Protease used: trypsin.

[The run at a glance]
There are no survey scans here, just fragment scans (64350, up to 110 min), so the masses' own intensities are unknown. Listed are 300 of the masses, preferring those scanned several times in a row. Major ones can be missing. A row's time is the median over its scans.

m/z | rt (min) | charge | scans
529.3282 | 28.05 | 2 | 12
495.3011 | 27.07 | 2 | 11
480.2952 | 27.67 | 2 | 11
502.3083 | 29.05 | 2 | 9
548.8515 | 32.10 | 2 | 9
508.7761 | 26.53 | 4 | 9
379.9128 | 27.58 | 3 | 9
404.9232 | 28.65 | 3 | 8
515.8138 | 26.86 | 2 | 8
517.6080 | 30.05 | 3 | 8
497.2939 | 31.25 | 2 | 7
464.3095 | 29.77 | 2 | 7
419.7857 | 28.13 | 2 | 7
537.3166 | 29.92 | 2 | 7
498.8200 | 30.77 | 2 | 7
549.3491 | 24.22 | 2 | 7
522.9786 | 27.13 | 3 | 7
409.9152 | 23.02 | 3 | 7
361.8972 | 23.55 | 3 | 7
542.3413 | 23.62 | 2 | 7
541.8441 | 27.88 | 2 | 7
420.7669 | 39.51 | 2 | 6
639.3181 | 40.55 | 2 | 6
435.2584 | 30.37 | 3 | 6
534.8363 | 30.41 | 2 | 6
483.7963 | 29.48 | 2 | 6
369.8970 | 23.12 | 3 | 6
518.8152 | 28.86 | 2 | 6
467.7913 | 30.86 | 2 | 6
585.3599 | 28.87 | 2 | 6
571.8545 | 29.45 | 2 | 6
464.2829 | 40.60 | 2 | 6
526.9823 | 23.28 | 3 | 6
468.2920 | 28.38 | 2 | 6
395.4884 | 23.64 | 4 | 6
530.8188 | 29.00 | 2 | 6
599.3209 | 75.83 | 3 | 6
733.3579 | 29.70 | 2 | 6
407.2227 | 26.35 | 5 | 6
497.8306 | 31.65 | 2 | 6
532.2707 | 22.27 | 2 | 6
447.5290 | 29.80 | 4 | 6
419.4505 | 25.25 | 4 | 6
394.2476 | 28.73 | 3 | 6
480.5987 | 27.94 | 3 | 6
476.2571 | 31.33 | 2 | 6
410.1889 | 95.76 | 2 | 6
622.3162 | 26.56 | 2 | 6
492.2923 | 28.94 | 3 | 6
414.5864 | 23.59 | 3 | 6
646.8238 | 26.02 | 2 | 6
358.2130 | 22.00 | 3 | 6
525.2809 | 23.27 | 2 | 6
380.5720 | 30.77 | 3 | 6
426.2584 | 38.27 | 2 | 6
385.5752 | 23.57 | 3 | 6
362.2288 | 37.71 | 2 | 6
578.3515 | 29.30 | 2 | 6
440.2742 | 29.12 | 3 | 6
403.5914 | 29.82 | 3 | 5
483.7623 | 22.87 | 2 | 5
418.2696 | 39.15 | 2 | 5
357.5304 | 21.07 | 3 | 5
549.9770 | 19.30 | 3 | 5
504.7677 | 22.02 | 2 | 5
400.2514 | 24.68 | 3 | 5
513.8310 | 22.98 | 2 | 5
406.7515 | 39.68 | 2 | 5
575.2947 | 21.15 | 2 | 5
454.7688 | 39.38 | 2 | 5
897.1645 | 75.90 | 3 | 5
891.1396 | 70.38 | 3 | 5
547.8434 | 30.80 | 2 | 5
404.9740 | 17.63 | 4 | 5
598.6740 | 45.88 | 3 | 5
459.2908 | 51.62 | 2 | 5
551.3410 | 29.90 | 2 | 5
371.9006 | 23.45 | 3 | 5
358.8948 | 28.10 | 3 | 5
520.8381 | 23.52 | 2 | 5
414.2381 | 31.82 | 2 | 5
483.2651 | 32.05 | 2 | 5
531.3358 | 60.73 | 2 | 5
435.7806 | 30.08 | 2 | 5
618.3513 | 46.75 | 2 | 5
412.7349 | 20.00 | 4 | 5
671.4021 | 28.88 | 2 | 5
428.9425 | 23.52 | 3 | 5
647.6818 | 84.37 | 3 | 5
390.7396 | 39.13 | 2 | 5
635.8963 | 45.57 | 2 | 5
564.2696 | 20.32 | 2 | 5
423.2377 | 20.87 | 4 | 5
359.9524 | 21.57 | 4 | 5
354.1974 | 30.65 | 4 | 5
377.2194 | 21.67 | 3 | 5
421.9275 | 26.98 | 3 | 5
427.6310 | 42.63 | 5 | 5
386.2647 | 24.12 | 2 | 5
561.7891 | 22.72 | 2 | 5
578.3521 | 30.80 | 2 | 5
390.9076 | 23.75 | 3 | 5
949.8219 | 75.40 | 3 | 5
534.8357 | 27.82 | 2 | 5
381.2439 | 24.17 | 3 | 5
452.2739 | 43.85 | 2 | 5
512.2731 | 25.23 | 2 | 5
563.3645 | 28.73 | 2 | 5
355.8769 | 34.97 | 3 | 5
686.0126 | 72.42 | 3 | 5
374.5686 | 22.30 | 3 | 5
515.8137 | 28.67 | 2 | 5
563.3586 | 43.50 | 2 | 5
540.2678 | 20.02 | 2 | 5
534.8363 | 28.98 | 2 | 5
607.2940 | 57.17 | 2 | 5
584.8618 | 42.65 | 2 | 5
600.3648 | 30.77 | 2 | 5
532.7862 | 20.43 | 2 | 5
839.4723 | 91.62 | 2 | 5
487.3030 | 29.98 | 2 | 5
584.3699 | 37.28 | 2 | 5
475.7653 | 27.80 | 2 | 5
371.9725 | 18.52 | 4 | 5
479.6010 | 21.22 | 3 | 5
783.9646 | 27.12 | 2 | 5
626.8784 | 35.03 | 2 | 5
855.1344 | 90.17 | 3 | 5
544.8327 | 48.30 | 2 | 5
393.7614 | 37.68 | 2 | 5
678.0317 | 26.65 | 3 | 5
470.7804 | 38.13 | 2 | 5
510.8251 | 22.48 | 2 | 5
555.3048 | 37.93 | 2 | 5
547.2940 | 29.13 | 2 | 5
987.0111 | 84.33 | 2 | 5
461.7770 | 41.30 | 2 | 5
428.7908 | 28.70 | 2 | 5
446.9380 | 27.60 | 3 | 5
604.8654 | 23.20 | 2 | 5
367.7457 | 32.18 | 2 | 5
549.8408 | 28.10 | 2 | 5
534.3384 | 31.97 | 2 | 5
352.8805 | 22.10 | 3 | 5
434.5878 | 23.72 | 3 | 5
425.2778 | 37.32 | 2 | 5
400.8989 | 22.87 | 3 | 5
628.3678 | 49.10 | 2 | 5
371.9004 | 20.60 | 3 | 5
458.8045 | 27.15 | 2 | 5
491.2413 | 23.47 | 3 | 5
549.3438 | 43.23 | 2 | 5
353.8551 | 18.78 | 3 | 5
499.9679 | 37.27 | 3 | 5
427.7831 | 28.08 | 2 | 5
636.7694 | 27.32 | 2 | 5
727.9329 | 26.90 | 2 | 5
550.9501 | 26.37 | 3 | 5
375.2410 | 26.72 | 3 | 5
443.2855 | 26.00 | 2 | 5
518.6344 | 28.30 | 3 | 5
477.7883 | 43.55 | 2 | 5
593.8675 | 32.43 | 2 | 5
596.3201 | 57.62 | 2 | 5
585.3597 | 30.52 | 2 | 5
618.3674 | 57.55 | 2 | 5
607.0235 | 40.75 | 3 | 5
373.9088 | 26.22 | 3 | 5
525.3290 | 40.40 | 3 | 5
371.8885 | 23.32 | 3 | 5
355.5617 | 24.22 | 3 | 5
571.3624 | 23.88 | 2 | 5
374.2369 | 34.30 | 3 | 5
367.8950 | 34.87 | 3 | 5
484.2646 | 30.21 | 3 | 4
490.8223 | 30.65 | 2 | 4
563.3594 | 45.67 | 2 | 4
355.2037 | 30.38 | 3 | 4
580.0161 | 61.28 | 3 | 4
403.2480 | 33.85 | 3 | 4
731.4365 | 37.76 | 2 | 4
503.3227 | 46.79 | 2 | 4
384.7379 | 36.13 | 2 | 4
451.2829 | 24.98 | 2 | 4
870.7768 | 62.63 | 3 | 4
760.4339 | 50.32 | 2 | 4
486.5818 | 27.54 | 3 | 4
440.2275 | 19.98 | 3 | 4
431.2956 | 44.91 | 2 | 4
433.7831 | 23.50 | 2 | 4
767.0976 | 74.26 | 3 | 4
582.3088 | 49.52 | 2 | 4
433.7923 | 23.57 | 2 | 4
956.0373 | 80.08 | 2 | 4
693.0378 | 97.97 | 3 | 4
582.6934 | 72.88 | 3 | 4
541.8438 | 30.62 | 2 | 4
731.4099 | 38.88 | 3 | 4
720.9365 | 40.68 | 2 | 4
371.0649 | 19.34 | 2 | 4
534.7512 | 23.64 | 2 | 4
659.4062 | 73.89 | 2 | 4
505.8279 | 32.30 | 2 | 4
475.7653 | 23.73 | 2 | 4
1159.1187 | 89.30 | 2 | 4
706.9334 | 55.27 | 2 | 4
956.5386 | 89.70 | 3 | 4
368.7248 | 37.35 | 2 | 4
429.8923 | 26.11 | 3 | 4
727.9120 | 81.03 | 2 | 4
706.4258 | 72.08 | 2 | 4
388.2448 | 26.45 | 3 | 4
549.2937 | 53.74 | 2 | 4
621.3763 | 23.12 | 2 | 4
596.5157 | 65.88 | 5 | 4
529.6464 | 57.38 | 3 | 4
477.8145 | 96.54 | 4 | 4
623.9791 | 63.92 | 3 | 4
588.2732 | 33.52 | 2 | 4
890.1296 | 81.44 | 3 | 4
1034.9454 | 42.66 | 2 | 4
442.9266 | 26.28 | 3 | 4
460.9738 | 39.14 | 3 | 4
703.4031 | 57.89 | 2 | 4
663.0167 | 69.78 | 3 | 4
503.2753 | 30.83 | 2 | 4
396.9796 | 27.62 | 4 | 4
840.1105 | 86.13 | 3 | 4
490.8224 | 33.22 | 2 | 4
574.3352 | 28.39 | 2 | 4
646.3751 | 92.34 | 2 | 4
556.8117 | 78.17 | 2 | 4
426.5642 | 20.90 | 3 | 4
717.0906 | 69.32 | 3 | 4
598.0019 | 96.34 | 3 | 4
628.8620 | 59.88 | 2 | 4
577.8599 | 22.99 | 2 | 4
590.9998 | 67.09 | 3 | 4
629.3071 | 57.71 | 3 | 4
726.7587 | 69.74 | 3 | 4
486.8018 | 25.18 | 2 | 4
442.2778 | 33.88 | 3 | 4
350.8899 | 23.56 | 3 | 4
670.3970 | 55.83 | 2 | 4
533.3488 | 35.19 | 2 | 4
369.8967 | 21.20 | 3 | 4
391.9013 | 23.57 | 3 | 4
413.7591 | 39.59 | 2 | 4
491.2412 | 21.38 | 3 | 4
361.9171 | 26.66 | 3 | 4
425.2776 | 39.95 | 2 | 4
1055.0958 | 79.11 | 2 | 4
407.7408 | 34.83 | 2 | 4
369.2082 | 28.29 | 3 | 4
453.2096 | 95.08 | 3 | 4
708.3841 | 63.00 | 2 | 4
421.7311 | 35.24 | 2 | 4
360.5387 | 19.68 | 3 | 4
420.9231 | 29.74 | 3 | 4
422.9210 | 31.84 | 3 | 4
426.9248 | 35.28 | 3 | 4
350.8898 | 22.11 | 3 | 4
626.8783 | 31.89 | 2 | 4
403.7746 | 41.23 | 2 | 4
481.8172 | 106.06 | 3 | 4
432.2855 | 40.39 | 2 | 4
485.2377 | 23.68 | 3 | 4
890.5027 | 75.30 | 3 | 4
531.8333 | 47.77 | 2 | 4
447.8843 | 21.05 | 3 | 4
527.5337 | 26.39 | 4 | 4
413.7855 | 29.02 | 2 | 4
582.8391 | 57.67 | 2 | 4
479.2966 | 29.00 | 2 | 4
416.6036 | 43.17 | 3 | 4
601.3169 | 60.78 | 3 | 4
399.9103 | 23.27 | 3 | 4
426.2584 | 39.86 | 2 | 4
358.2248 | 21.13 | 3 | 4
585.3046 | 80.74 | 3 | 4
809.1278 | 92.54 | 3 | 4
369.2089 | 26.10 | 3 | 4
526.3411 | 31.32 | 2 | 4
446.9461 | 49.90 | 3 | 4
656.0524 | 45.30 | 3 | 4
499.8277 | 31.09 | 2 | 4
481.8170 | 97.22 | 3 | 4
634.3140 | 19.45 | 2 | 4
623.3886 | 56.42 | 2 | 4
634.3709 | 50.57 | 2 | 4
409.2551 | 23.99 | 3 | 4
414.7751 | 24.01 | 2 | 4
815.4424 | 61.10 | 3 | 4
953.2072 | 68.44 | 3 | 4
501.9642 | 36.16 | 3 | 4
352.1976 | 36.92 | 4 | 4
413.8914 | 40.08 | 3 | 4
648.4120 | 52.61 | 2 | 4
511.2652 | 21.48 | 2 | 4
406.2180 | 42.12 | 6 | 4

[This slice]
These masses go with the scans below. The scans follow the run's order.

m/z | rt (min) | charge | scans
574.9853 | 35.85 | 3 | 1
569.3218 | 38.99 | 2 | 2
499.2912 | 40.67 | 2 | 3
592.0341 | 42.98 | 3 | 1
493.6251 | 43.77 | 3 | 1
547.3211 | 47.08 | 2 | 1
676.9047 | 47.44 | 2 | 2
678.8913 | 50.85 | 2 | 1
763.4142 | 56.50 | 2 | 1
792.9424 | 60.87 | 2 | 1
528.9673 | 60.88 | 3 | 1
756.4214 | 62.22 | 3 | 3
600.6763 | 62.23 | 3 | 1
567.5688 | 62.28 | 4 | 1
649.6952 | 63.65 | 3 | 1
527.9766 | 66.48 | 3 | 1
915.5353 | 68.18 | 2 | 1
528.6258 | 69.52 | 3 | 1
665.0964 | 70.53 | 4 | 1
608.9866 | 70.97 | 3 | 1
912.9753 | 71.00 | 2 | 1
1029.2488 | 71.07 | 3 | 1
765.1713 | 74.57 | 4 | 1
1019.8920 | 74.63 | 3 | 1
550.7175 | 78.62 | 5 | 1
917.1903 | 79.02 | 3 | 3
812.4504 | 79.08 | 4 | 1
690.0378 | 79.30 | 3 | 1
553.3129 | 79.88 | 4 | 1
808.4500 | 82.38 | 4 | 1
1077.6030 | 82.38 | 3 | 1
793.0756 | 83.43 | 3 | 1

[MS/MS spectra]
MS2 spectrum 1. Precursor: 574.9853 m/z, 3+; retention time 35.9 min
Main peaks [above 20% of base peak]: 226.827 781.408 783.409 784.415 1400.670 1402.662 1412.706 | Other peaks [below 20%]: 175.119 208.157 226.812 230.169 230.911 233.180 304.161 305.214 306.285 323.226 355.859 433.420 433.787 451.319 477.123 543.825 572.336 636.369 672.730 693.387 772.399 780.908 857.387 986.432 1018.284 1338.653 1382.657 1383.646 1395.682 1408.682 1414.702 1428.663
Candidate: [+304.2071]-K[+304.2071]EGYGQNYR
Confidence in the match: probable, 90%
Next best: -
What each peak is:
- 175.119: y1
- 305.214: intact tag
- 433.787: b2(2+)
- 543.825: b4(2+)
- 572.336: b5(2+)
- 636.369: b6(2+)
- 693.387: b7(2+)
- 857.387: y7
- 986.432: y8

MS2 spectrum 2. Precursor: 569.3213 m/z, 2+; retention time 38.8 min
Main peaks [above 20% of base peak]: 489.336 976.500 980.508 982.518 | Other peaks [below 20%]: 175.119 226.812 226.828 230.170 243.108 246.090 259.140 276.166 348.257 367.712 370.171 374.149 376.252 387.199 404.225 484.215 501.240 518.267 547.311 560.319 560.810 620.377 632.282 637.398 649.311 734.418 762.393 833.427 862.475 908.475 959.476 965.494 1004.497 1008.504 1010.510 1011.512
Candidate: [+304.2071]-AIMNQTR
Confidence in the match: confident, 99%
Next best: -
What each peak is:
- 175.119: y1
- 259.140: y2-17
- 276.166: y2
- 348.257: a1
- 374.149: internal MNQ
- 376.252: b1
- 387.199: y3-17
- 404.225: y3
- 489.336: b2
- 501.240: y4-17
- 518.267: y4
- 560.319: p-18(2+)
- 560.810: p-17(2+)
- 620.377: b3
- 632.282: y5-17
- 649.311: y5
- 734.418: b4
- 762.393: y6
- 862.475: b5

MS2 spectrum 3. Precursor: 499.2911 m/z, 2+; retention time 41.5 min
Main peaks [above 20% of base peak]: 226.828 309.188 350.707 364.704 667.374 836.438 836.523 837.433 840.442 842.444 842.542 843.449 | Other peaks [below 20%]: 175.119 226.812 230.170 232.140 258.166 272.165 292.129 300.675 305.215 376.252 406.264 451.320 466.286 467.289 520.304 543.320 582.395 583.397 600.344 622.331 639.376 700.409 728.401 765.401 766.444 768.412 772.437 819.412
Candidate: [+304.2071]-ASGFVGR
Confidence in the match: probable, 90%
Next best: -
What each peak is:
- 175.119: y1
- 232.140: y2
- 305.215: intact tag
- 376.252: b1
- 520.304: b3
- 622.331: y6
- 639.376: a4
- 667.374: b4
- 766.444: b5

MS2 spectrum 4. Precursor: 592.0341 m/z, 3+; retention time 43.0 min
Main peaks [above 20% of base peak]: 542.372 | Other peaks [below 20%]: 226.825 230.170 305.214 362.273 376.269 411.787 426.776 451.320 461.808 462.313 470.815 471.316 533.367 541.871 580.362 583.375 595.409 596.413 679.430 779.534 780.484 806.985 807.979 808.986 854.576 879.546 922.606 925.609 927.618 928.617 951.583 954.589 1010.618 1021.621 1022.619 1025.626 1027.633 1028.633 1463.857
Candidate: [+304.2071]-K[+304.2071]DAATVEK[+304.2071]
Confidence in the match: probable, 90%
Next best: -
What each peak is:
- 305.214: intact tag
- 426.776: b2(2+)
- 451.320: y1
- 580.362: y2
- 679.430: y3
- 780.484: y4

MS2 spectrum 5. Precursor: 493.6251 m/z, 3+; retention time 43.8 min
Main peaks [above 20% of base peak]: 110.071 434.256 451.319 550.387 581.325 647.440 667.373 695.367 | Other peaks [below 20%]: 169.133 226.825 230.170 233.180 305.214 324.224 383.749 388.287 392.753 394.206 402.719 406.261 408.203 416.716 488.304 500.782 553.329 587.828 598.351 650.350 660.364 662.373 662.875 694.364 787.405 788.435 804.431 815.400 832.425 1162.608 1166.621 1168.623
Candidate: [+304.2071]-EFNHPVK[+304.2071]
Confidence in the match: confident, 99%
Next best: -
What each peak is:
- 110.071: Imm-H
- 305.214: intact tag
- 324.224: y3(2+)
- 392.753: y4(2+)
- 406.261: a1
- 408.203: b4-17(2+)
- 416.716: b4(2+)
- 434.256: b1
- 451.319: y1
- 550.387: y2
- 553.329: a2
- 581.325: b2
- 647.440: y3
- 667.373: a3
- 695.367: b3
- 804.431: a4
- 815.400: b4-17
- 832.425: b4

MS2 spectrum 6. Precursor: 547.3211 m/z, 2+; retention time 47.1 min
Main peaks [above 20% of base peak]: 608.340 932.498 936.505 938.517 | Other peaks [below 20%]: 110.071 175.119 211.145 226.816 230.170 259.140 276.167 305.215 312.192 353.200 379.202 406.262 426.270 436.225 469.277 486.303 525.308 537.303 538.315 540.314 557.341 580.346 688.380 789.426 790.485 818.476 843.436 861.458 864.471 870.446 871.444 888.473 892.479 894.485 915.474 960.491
Candidate: [+304.2071]-TMAPLTR
Confidence in the match: confident, 99%
Next best: -
What each peak is:
- 175.119: y1
- 259.140: y2-17
- 276.167: y2
- 305.215: intact tag
- 312.192: internal PLT
- 406.262: b1
- 469.277: y4-17
- 486.303: y4
- 537.303: b2
- 538.315: p-18(2+)
- 540.314: y5-17
- 557.341: y5
- 580.346: a3
- 608.340: b3
- 688.380: y6
- 790.485: a5
- 818.476: b5

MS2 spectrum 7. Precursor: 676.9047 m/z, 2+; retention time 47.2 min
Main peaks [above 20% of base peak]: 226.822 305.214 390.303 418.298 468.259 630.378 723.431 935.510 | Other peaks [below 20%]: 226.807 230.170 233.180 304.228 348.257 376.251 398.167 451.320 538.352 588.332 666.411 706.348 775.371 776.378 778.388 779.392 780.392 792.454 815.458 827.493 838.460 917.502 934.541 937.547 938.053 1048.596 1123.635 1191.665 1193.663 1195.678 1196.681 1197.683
Candidate: [+304.2071]-LPN[+0.9840]GQSK[+304.2071]
Confidence in the match: confident, 99%
Next best: -
What each peak is:
- 305.214: intact tag
- 390.303: a1
- 398.167: internal PN[+0.9840]GQ
- 418.298: b1
- 451.320: y1
- 468.259: y6(2+)
- 538.352: y2
- 630.378: b3
- 666.411: y3
- 723.431: y4
- 815.458: b5
- 838.460: y5
- 917.502: y6-18
- 935.510: y6

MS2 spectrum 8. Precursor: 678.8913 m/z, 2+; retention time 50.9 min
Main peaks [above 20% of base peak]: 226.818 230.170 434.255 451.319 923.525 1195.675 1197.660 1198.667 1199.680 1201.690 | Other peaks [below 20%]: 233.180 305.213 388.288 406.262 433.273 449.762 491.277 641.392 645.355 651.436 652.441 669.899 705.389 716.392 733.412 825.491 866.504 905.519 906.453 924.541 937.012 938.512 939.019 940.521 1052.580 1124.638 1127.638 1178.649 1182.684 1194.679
Candidate: [+304.2071]-EGPGAW[+3.9949]K[+304.2071]
Confidence in the match: probable, 90%
Next best: -
What each peak is:
- 305.213: intact tag
- 406.262: a1
- 434.255: b1
- 451.319: y1
- 491.277: b2
- 641.392: y2
- 645.355: b4
- 716.392: b5
- 866.504: y5
- 906.453: b6
- 923.525: y6

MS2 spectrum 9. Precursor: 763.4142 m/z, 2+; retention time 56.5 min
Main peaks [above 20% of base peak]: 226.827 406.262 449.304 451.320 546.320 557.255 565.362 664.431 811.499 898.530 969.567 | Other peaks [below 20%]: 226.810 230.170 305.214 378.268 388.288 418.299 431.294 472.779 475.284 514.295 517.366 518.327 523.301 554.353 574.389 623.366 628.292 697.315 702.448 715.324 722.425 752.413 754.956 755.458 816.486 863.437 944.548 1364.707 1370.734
Candidate: [+304.2071]-TC[+47.9847]ASFVNK[+304.2071]
Confidence in the match: probable, 90%
Next best: -
What each peak is:
- 305.214: intact tag
- 378.268: a1
- 406.262: b1
- 451.320: y1
- 557.255: b2
- 565.362: y2
- 628.292: b3
- 664.431: y3
- 697.315: b4-18
- 715.324: b4
- 811.499: y4
- 898.530: y5
- 969.567: y6

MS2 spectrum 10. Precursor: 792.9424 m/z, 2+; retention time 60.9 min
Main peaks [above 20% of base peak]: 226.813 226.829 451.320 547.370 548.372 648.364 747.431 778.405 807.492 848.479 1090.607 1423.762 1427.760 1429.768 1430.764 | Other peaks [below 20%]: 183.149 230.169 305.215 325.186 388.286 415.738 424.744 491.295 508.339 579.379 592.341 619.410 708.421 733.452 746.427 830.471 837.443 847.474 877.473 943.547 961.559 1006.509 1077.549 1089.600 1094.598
Candidate: [+304.2071]-WTADVEAGK[+304.2071]
Confidence in the match: probable, 90%
Next best: -
What each peak is:
- 305.215: intact tag
- 451.320: y1
- 491.295: b1
- 508.339: y2
- 579.379: y3
- 592.341: b2
- 708.421: y4
- 778.405: b4
- 807.492: y5
- 877.473: b5
- 1006.509: b6
- 1077.549: b7
- 1094.598: y8

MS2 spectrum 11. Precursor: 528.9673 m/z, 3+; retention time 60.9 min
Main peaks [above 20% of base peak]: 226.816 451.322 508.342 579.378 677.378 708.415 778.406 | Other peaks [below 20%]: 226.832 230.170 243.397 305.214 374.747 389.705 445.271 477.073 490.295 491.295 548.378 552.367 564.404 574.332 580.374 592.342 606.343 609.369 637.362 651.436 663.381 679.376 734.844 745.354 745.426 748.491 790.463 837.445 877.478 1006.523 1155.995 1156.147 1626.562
Same neutral mass as scan 10, in a different charge state and at about the same time. Recurring here: that scan's b2, b4, b5, b6, y1, y2, y3 and y4.
Candidate: [+304.2071]-WTADVEAGK[+304.2071]
Confidence in the match: confident, 99%
Next best: -
What each peak is:
- 305.214: intact tag
- 451.322: y1
- 491.295: b1
- 508.342: y2
- 574.332: b2-18
- 579.378: y3
- 592.342: b2
- 663.381: b3
- 708.415: y4
- 778.406: b4
- 790.463: y5-17
- 877.478: b5
- 1006.523: b6
Probably mixed in: [+304.2071]-QGFAEPSLK[+304.2071], 3+, precursor 528.98. Ions: b2 490.295, y2 564.404, b3 637.362, y3 651.436, y4 748.491, b5 837.445

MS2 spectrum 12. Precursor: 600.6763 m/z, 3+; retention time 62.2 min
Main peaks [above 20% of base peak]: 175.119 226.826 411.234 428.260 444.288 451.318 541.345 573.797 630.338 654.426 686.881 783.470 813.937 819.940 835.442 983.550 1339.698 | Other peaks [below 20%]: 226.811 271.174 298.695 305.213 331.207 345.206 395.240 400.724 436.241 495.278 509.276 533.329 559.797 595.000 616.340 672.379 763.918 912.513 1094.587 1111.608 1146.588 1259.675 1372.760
Candidate: [+304.2071]-RPMQAEELLPGVR
Confidence in the match: confident, 99%
Next best: -
What each peak is:
- 175.119: y1
- 271.174: y5(2+)
- 305.213: intact tag
- 331.207: y3
- 345.206: b3(2+)
- 400.724: b4-17(2+)
- 411.234: y4-17
- 428.260: y4
- 436.241: b5-17(2+)
- 509.276: b6(2+)
- 541.345: y5
- 573.797: b7(2+)
- 595.000: p-17(3+)
- 630.338: b8(2+)
- 654.426: y6
- 672.379: b3-17
- 686.881: b9(2+)
- 763.918: b11(2+)
- 783.470: y7
- 912.513: y8
- 983.550: y9
- 1094.587: y10-17
- 1111.608: y10
- 1146.588: b7
- 1259.675: b8
- 1339.698: y12
- 1372.760: b9

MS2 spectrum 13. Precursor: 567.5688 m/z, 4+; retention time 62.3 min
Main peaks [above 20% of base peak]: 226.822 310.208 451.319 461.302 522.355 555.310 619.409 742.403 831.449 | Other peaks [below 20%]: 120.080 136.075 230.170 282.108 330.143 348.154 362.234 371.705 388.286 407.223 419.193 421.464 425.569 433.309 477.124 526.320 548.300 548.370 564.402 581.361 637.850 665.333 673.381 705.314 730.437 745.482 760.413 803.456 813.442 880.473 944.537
Candidate: [+304.2071]-GVPDSALPSYASAQPAK[+304.2071]
Confidence in the match: confident, 99%
Next best: -
What each peak is:
- 136.075: Imm-Y
- 310.208: y3(2+)
- 330.143: internal PSY-18
- 348.154: internal PSY
- 362.234: b1
- 419.193: internal PSYA
- 433.309: a2
- 451.319: y1
- 461.302: b2
- 522.355: y2
- 619.409: y3
- 673.381: b4
- 730.437: y4-17
- 742.403: b5-18
- 760.413: b5
- 803.456: a6
- 813.442: b6-18
- 831.449: b6
- 944.537: b7

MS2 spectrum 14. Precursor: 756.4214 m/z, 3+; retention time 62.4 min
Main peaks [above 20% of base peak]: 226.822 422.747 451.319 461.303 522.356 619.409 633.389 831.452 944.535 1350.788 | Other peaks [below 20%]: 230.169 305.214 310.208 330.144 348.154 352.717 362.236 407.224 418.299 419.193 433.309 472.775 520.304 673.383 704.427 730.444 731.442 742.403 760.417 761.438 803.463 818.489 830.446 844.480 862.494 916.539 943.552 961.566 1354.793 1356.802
Same neutral mass as scan 13, at another charge and at about the same time. Shared peaks include scan 13's b4, b5, b6, b7, y1, y2, y3 and y3(2+).
Candidate: [+304.2071]-GVPDSALPSYASAQPAK[+304.2071]
Confidence in the match: confident, 99%
Next best: -
What each peak is:
- 305.214: intact tag
- 310.208: y3(2+)
- 330.144: internal PSY-18
- 348.154: internal PSY
- 362.236: b1
- 419.193: internal PSYA
- 433.309: a2
- 451.319: y1
- 461.303: b2
- 522.356: y2
- 619.409: y3
- 673.383: b4
- 730.444: y4-17
- 742.403: b5-18
- 760.417: b5
- 803.463: a6
- 831.452: b6
- 916.539: a7
- 944.535: b7

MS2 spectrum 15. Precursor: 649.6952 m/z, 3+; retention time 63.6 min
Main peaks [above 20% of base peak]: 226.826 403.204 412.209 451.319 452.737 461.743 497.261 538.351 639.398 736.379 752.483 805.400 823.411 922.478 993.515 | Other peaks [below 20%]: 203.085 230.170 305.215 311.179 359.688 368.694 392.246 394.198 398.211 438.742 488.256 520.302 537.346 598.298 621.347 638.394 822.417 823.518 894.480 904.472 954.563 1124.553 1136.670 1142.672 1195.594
Candidate: [+304.2071]-SQTN[+0.9840]SVAMAITSK[+304.2071]
Confidence in the match: confident, 99%
Next best: -
What each peak is:
- 203.085: internal AM
- 305.215: intact tag
- 392.246: b1
- 451.319: y1
- 520.302: b2
- 538.351: y2
- 621.347: b3
- 639.398: y3
- 736.379: b4
- 752.483: y4
- 805.400: b5-18
- 823.411: b5
- 823.518: y5
- 894.480: a6
- 904.472: b6-18
- 922.478: b6
- 954.563: y6
- 993.515: b7
- 1124.553: b8
- 1195.594: b9

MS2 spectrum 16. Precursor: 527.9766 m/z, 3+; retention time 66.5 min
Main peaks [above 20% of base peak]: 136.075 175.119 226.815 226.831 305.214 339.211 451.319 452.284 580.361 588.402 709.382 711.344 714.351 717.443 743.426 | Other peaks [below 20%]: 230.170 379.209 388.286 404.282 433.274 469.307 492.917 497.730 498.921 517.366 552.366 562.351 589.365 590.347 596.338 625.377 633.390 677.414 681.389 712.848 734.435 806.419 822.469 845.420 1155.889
Candidate: [+304.2071]-VLAEMGPQ[+0.9840]K[+304.2071]
Confidence in the match: confident, 99%
Next best: -
What each peak is:
- 305.214: intact tag
- 339.211: y3(2+)
- 404.282: b1
- 451.319: y1
- 517.366: b2
- 562.351: y2-18
- 580.361: y2
- 588.402: b3
- 677.414: y3
- 717.443: b4
- 734.435: y4

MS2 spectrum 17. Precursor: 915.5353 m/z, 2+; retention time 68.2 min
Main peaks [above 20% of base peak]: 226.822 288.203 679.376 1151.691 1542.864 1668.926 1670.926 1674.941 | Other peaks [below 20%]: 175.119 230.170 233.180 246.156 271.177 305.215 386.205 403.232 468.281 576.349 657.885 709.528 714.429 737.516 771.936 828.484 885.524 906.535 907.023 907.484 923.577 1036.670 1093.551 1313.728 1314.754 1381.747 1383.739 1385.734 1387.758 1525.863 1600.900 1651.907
Candidate: [+304.2071]-K[+304.2071]GELDYLDLR
Confidence in the match: possible, 50%
Next best: [+304.2071]-K[+304.2071]GELDYIDLR (possible, 50%)
What each peak is (top candidate):
- 175.119: y1
- 271.177: y2-17
- 288.203: y2
- 305.215: intact tag
- 386.205: y3-17
- 403.232: y3
- 576.349: b5(2+)
- 657.885: b6(2+)
- 679.376: y5
- 709.528: a1
- 714.429: b7(2+)
- 737.516: b1
- 771.936: b8(2+)
- 828.484: b9(2+)
- 906.535: p-18(2+)
- 907.023: p-17(2+)
- 907.484: y7
- 923.577: b3
- 1036.670: b4
- 1093.551: y9
- 1151.691: b5
- 1314.754: b6
- 1542.864: b8

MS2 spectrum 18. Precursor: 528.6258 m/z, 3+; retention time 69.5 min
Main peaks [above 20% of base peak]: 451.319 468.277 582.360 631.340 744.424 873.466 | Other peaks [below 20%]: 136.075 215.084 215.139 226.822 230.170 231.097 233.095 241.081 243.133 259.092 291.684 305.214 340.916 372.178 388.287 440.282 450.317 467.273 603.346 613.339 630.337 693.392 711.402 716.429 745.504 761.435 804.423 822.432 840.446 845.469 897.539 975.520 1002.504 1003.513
Candidate: [+304.2071]-YYLEEMK[+304.2071]
Confidence in the match: confident, 99%
Next best: -
What each peak is:
- 136.075: Imm-Y
- 215.139: internal LE-28
- 231.097: internal EE-28
- 241.081: internal EE-18
- 243.133: internal LE
- 259.092: internal EE
- 291.684: y2(2+)
- 305.214: intact tag
- 372.178: internal LEE
- 440.282: a1
- 451.319: y1
- 468.277: b1
- 582.360: y2
- 603.346: a2
- 631.340: b2
- 693.392: y3-18
- 711.402: y3
- 716.429: a3
- 744.424: b3
- 822.432: y4-18
- 840.446: y4
- 845.469: a4
- 873.466: b4
- 1002.504: b5
- 1003.513: b5 isotope

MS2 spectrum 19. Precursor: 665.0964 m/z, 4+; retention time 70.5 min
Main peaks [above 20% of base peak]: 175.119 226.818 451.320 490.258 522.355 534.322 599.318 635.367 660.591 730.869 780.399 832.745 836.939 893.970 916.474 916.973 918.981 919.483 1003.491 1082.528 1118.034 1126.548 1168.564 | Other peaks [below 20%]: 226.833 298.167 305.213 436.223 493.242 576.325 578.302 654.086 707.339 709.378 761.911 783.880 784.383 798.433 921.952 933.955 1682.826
Candidate: [+304.2071]-TAGTYYLDRDVINFETYRR
Confidence in the match: confident, 99%
Next best: -
What each peak is:
- 175.119: y1
- 298.167: y4(2+)
- 305.213: intact tag
- 436.223: y6(2+)
- 490.258: y11(3+)
- 493.242: y7(2+)
- 534.322: b3
- 578.302: y4-17
- 599.318: y9(2+)
- 635.367: b4
- 660.591: p-18(4+)
- 707.339: y5-17
- 730.869: b10(2+)
- 780.399: b11(2+)
- 783.880: y12-17(2+)
- 784.383: y12-17(2+) isotope
- 798.433: b5
- 836.939: b12(2+)
- 893.970: b13(2+)
- 921.952: y14-17(2+)
- 1003.491: y15-17(2+)
- 1082.528: b16(2+)
- 1118.034: y18-17(2+)
- 1126.548: y18(2+)

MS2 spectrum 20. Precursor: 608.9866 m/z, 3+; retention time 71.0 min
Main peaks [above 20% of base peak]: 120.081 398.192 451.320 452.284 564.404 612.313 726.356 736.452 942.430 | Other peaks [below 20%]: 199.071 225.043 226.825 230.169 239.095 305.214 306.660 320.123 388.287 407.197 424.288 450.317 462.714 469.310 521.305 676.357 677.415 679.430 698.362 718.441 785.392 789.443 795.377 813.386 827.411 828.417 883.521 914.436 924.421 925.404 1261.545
Candidate: [+304.2071]-FC[+57.0215]NSEFGDLK[+304.2071]
Confidence in the match: confident, 99%
Next best: -
What each peak is:
- 120.081: Imm-F
- 305.214: intact tag
- 320.123: internal FGD
- 424.288: a1
- 451.320: y1
- 452.284: b1
- 564.404: y2
- 612.313: b2
- 679.430: y3
- 698.362: a3
- 718.441: y4-18
- 726.356: b3
- 736.452: y4
- 785.392: a4
- 795.377: b4-18
- 813.386: b4
- 883.521: y5
- 914.436: a5
- 924.421: b5-18
- 925.404: b5-17
- 942.430: b5
- 1261.545: b8

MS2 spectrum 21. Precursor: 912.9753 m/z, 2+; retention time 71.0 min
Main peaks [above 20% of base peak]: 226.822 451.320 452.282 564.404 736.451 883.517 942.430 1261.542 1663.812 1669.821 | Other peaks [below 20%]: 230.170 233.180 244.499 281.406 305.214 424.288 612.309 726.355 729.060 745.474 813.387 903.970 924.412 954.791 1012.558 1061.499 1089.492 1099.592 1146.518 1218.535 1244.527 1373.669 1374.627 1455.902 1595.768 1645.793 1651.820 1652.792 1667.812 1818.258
The same neutral mass as scan 20, at another charge and at about the same time. The peaks in common include that scan's b3, b4, b5, b8, y1, y2, y4 and y5.
Candidate: [+304.2071]-FC[+57.0215]NSEFGDLK[+304.2071]
Confidence in the match: confident, 99%
Next best: -
What each peak is:
- 305.214: intact tag
- 424.288: a1
- 451.320: y1
- 452.282: b1
- 564.404: y2
- 612.309: b2
- 726.355: b3
- 736.451: y4
- 813.387: b4
- 883.517: y5
- 903.970: p-18(2+)
- 924.412: b5-18
- 942.430: b5
- 1012.558: y6
- 1061.499: a6
- 1089.492: b6
- 1099.592: y7
- 1146.518: b7
- 1244.527: b8-17
- 1261.542: b8
- 1373.669: y9
- 1374.627: b9

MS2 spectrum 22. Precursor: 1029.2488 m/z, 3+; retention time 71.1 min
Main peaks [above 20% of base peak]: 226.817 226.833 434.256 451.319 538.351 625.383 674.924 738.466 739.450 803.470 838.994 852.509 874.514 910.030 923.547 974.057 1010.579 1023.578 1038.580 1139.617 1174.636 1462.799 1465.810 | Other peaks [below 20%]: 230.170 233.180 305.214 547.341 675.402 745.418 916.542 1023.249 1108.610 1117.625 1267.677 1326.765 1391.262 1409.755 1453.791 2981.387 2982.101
Candidate: [+304.2071]-ELQQLK[+304.2071]EQAAAQESANLSSK[+304.2071]
Confidence in the match: confident, 99%
Next best: -
What each peak is:
- 305.214: intact tag
- 434.256: b1
- 451.319: y1
- 538.351: y2
- 547.341: b2
- 625.383: y3
- 674.924: b6(2+)
- 675.402: b3
- 738.466: y4
- 739.450: b7(2+)
- 838.994: b9(2+)
- 852.509: y5
- 874.514: b10(2+)
- 910.030: b11(2+)
- 916.542: b5
- 923.547: y6
- 974.057: b12(2+)
- 1010.579: y7
- 1023.249: p-18(3+)
- 1023.578: p-17(3+)
- 1038.580: b13(2+)
- 1108.610: b15-18(2+)
- 1117.625: b15(2+)
- 1139.617: y8
- 1174.636: b16(2+)
- 1267.677: y9
- 1409.755: y11

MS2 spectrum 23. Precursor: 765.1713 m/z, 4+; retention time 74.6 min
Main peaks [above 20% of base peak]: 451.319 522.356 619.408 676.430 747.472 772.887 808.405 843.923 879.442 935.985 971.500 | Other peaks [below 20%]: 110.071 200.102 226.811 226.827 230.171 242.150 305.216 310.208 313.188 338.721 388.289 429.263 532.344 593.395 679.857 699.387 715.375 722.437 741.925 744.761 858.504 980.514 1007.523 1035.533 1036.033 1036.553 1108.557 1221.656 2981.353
Candidate: [+304.2071]-QMAESGVTLHADAAALAQLQAGPAK[+304.2071]
Confidence in the match: confident, 99%
Next best: -
What each peak is:
- 110.071: Imm-H
- 200.102: internal AQ
- 242.150: internal QL
- 305.216: intact tag
- 310.208: y3(2+)
- 313.188: internal LAQ
- 338.721: y4(2+)
- 451.319: y1
- 522.356: y2
- 619.408: y3
- 676.430: y4
- 679.857: b10(2+)
- 715.375: b11(2+)
- 747.472: y5
- 772.887: b12(2+)
- 808.405: b13(2+)
- 843.923: b14(2+)
- 858.504: y6-17
- 879.442: b15(2+)
- 935.985: b16(2+)
- 971.500: b17(2+)
- 1007.523: b7
- 1035.533: b18(2+)
- 1036.033: b18(2+) isotope
- 1108.557: b8

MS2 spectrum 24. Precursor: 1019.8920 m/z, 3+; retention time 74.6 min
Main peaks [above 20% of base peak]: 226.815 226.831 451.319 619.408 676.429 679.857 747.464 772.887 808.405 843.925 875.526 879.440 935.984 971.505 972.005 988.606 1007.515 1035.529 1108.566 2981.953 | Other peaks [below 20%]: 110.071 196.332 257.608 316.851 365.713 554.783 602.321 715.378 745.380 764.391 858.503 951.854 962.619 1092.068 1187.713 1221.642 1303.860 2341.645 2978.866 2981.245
Same neutral mass as scan 23, at another charge and at about the same time. Shared peaks include that scan's b15(2+), b16(2+), b17(2+), b18(2+), y1, y3, y4 and y5.
Candidate: [+304.2071]-QMAESGVTLHADAAALAQLQAGPAK[+304.2071]
Confidence in the match: confident, 98%
Next best: -
What each peak is:
- 110.071: Imm-H
- 451.319: y1
- 619.408: y3
- 676.429: y4
- 679.857: b10(2+)
- 715.378: b11(2+)
- 747.464: y5
- 764.391: b4
- 772.887: b12(2+)
- 808.405: b13(2+)
- 843.925: b14(2+)
- 858.503: y6-17
- 875.526: y6
- 879.440: b15(2+)
- 935.984: b16(2+)
- 971.505: b17(2+)
- 972.005: b17(2+) isotope
- 988.606: y7
- 1007.515: b7
- 1035.529: b18(2+)
- 1092.068: b19(2+)
- 1108.566: b8
- 1187.713: y9
- 1221.642: b9

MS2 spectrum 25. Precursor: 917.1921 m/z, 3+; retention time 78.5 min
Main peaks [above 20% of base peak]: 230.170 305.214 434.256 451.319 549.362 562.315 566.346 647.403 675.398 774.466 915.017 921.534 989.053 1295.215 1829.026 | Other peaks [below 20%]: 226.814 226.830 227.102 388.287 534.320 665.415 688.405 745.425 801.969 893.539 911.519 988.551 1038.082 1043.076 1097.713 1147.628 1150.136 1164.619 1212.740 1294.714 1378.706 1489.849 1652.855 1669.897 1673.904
Candidate: [+304.2071]-EQIVFPEINYDK[+304.2071]VDK[+304.2071]
Confidence in the match: confident, 99%
Next best: -
What each peak is:
- 227.102: internal PE
- 305.214: intact tag
- 434.256: b1
- 451.319: y1
- 534.320: a2
- 549.362: y4(2+)
- 562.315: b2
- 566.346: y2
- 647.403: a3
- 665.415: y3
- 675.398: b3
- 688.405: y6(2+)
- 745.425: y7(2+)
- 774.466: b4
- 801.969: y8(2+)
- 893.539: a5
- 911.519: p-17(3+)
- 915.017: y10(2+)
- 921.534: b5
- 988.551: y11(2+)
- 989.053: y11(2+) isotope
- 1038.082: y12(2+)
- 1043.076: b12(2+)
- 1097.713: y4
- 1147.628: b7
- 1212.740: y5
- 1489.849: y7
- 1652.855: b11
- 1829.026: y10

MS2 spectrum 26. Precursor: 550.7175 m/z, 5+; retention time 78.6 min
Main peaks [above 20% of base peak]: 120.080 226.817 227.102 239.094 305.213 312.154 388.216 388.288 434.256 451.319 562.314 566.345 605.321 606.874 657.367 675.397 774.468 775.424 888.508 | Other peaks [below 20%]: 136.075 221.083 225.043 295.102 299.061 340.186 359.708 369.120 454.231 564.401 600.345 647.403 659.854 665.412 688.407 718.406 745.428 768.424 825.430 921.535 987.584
Same neutral mass as scan 25, in a different charge state and at about the same time. Recurring here: scan 25's b3, b4, b5, y1, y2, y3, y6(2+) and y7(2+).
Candidate: [+304.2071]-EQIVFPEINYDK[+304.2071]VDK[+304.2071]
Confidence in the match: confident, 99%
Next best: -
What each peak is:
- 120.080: Imm-F
- 136.075: Imm-Y
- 227.102: internal PE
- 305.213: intact tag
- 340.186: internal PEI
- 434.256: b1
- 451.319: y1
- 454.231: internal PEIN
- 562.314: b2
- 566.345: y2
- 606.874: y5(2+)
- 647.403: a3
- 665.412: y3
- 675.397: b3
- 688.407: y6(2+)
- 745.428: y7(2+)
- 774.468: b4
- 921.535: b5

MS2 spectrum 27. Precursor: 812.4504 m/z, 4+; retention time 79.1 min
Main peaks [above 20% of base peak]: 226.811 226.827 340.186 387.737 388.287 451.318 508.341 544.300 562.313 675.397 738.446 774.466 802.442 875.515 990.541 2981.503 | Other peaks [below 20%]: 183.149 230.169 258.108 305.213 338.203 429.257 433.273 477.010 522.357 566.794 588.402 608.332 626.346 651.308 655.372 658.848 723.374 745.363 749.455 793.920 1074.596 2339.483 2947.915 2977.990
Candidate: [+304.2071]-QEIVTDPLEQEVNK[+304.2071]NVFM[+15.9949]GK[+304.2071]
Confidence in the match: confident, 99%
Next best: -
What each peak is:
- 258.108: internal EQ
- 305.213: intact tag
- 340.186: internal PLE
- 433.273: b1
- 451.318: y1
- 508.341: y2
- 544.300: b2-18
- 562.313: b2
- 655.372: y3
- 675.397: b3
- 738.446: y4-64
- 774.466: b4
- 802.442: y4
- 875.515: b5
- 990.541: b6

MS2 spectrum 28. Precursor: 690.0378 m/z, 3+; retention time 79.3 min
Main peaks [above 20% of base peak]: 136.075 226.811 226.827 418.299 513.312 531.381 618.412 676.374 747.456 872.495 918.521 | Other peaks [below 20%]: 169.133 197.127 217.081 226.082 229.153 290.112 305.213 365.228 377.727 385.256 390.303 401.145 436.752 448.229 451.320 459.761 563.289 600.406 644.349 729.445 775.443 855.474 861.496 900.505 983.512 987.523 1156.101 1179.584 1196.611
Candidate: unassigned

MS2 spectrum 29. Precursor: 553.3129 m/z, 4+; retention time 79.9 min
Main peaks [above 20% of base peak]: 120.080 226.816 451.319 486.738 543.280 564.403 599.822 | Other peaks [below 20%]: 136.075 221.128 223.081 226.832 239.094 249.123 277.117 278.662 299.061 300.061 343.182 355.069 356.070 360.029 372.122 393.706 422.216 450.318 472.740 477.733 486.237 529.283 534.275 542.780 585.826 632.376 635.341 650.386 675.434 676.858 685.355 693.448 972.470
Candidate: [+304.2071]-NHETGELLATFELK[+304.2071]
Confidence in the match: confident, 99%
Next best: -
What each peak is:
- 120.080: Imm-F
- 221.128: internal TF-28
- 249.123: internal TF
- 277.117: internal FE
- 278.662: b2(2+)
- 343.182: b3(2+)
- 393.706: b4(2+)
- 422.216: b5(2+)
- 451.319: y1
- 477.733: b6-18(2+)
- 486.738: b6(2+)
- 534.275: b7-18(2+)
- 543.280: b7(2+)
- 564.403: y2
- 599.822: b8(2+)
- 635.341: b9(2+)
- 675.434: y3-18
- 676.858: b10-18(2+)
- 685.355: b3
- 693.448: y3
- 972.470: b6

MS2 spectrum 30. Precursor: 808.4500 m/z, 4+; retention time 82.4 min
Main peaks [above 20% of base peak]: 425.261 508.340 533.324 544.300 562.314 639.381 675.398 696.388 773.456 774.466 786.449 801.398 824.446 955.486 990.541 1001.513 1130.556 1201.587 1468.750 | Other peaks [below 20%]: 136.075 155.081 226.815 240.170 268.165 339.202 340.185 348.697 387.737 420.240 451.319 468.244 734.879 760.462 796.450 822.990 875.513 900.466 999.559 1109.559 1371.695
Against scan 27, the neutral mass is about 16.00 Da lighter. Shared peaks include that scan's b2, b3, b4, b5, b6, y1 and y2. Moved by the same mass: scan 27's y3 to 639.381, y4 to 786.449.
Candidate: [+304.2071]-QEIVTDPLEQEVNK[+304.2071]NVFMGK[+304.2071]
Confidence in the match: confident, 99%
Next best: -
What each peak is:
- 340.185: internal PLE
- 451.319: y1
- 468.244: internal PLEQ
- 508.340: y2
- 544.300: b2-18
- 562.314: b2
- 639.381: y3
- 675.398: b3
- 760.462: internal VNK[+304.2071]N
- 773.456: y8(2+)
- 774.466: b4
- 786.449: y4
- 822.990: y9(2+)
- 875.513: b5
- 990.541: b6
- 999.559: y6
Probably mixed in: [+304.2071]-DIYQMPGIAETVNFDHIR, 3+, precursor 808.42. Ions: y3 425.261, b2 533.324, b3 696.388, y6 801.398, b4 824.446, y7 900.466, b5 955.486, y8 1001.513, b7 1109.559, y9 1130.556, y10 1201.587, y12 1371.695, y13 1468.750

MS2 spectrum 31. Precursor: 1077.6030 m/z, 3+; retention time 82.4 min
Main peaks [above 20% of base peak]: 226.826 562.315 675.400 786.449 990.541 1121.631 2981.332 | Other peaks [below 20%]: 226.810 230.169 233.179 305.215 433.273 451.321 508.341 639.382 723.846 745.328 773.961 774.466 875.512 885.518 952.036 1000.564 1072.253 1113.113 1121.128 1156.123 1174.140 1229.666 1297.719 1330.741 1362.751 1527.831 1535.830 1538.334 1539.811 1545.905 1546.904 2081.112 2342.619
The same neutral mass as scan 30, in a different charge state and at about the same time. Recurring here: scan 30's b3, b4, b5, b6, y1, y2, y3 and y4.
Candidate: [+304.2071]-QEIVTDPLEQEVNK[+304.2071]NVFMGK[+304.2071]
Confidence in the match: confident, 99%
Next best: -
What each peak is:
- 305.215: intact tag
- 433.273: b1
- 451.321: y1
- 508.341: y2
- 562.315: b2
- 639.382: y3
- 675.400: b3
- 774.466: b4
- 786.449: y4
- 875.512: b5
- 885.518: y5
- 990.541: b6
- 1121.128: y14(2+)
- 1121.631: y14(2+) isotope
- 1545.905: y8
- 1546.904: y8 isotope

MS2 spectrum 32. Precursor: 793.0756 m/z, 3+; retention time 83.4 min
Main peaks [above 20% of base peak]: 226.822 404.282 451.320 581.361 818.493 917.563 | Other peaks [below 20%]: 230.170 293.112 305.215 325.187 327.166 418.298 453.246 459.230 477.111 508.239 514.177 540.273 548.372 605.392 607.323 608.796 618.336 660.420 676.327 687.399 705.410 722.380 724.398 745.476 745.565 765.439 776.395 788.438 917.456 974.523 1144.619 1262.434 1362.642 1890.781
Candidate: [+304.2071]-VPEGDDASTGAVWGLPQAFR
Confidence in the match: probable, 90%
Next best: -
What each peak is:
- 305.215: intact tag
- 404.282: b1
- 514.177: internal PEGDD
- 618.336: y5
- 687.399: b4
- 722.380: y14-17(2+)
- 788.438: y7
- 917.456: b6
- 974.523: y8
- 1144.619: y10

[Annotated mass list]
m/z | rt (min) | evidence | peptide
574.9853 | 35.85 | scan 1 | [+304.2071]-K[+304.2071]EGYGQNYR
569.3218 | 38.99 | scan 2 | [+304.2071]-AIMNQTR
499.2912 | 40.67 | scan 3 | [+304.2071]-ASGFVGR
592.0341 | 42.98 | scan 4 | [+304.2071]-K[+304.2071]DAATVEK[+304.2071]
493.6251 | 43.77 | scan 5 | [+304.2071]-EFNHPVK[+304.2071]
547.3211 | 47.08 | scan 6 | [+304.2071]-TMAPLTR
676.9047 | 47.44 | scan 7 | [+304.2071]-LPN[+0.9840]GQSK[+304.2071]
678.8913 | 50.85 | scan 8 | [+304.2071]-EGPGAW[+3.9949]K[+304.2071]
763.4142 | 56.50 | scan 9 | [+304.2071]-TC[+47.9847]ASFVNK[+304.2071]
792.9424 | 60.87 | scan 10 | [+304.2071]-WTADVEAGK[+304.2071]
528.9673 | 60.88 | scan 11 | [+304.2071]-WTADVEAGK[+304.2071]
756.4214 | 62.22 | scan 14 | [+304.2071]-GVPDSALPSYASAQPAK[+304.2071]
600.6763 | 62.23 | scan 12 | [+304.2071]-RPMQAEELLPGVR
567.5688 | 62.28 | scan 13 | [+304.2071]-GVPDSALPSYASAQPAK[+304.2071]
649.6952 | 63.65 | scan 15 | [+304.2071]-SQTN[+0.9840]SVAMAITSK[+304.2071]
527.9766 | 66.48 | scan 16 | [+304.2071]-VLAEMGPQ[+0.9840]K[+304.2071]
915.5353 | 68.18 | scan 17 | [+304.2071]-K[+304.2071]GELDYLDLR (I or L uncertain)
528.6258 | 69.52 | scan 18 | [+304.2071]-YYLEEMK[+304.2071]
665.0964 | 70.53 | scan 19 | [+304.2071]-TAGTYYLDRDVINFETYRR
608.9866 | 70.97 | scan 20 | [+304.2071]-FC[+57.0215]NSEFGDLK[+304.2071]
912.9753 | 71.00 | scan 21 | [+304.2071]-FC[+57.0215]NSEFGDLK[+304.2071]
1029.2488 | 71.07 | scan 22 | [+304.2071]-ELQQLK[+304.2071]EQAAAQESANLSSK[+304.2071]
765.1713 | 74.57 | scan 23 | [+304.2071]-QMAESGVTLHADAAALAQLQAGPAK[+304.2071]
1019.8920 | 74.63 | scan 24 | [+304.2071]-QMAESGVTLHADAAALAQLQAGPAK[+304.2071]
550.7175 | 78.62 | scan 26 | [+304.2071]-EQIVFPEINYDK[+304.2071]VDK[+304.2071]
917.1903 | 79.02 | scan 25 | [+304.2071]-EQIVFPEINYDK[+304.2071]VDK[+304.2071]
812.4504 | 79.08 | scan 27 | [+304.2071]-QEIVTDPLEQEVNK[+304.2071]NVFM[+15.9949]GK[+304.2071]
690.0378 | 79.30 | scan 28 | unknown
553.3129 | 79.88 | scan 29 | [+304.2071]-NHETGELLATFELK[+304.2071]
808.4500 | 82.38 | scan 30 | [+304.2071]-QEIVTDPLEQEVNK[+304.2071]NVFMGK[+304.2071]
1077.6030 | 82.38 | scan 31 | [+304.2071]-QEIVTDPLEQEVNK[+304.2071]NVFMGK[+304.2071]
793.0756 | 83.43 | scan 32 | [+304.2071]-VPEGDDASTGAVWGLPQAFR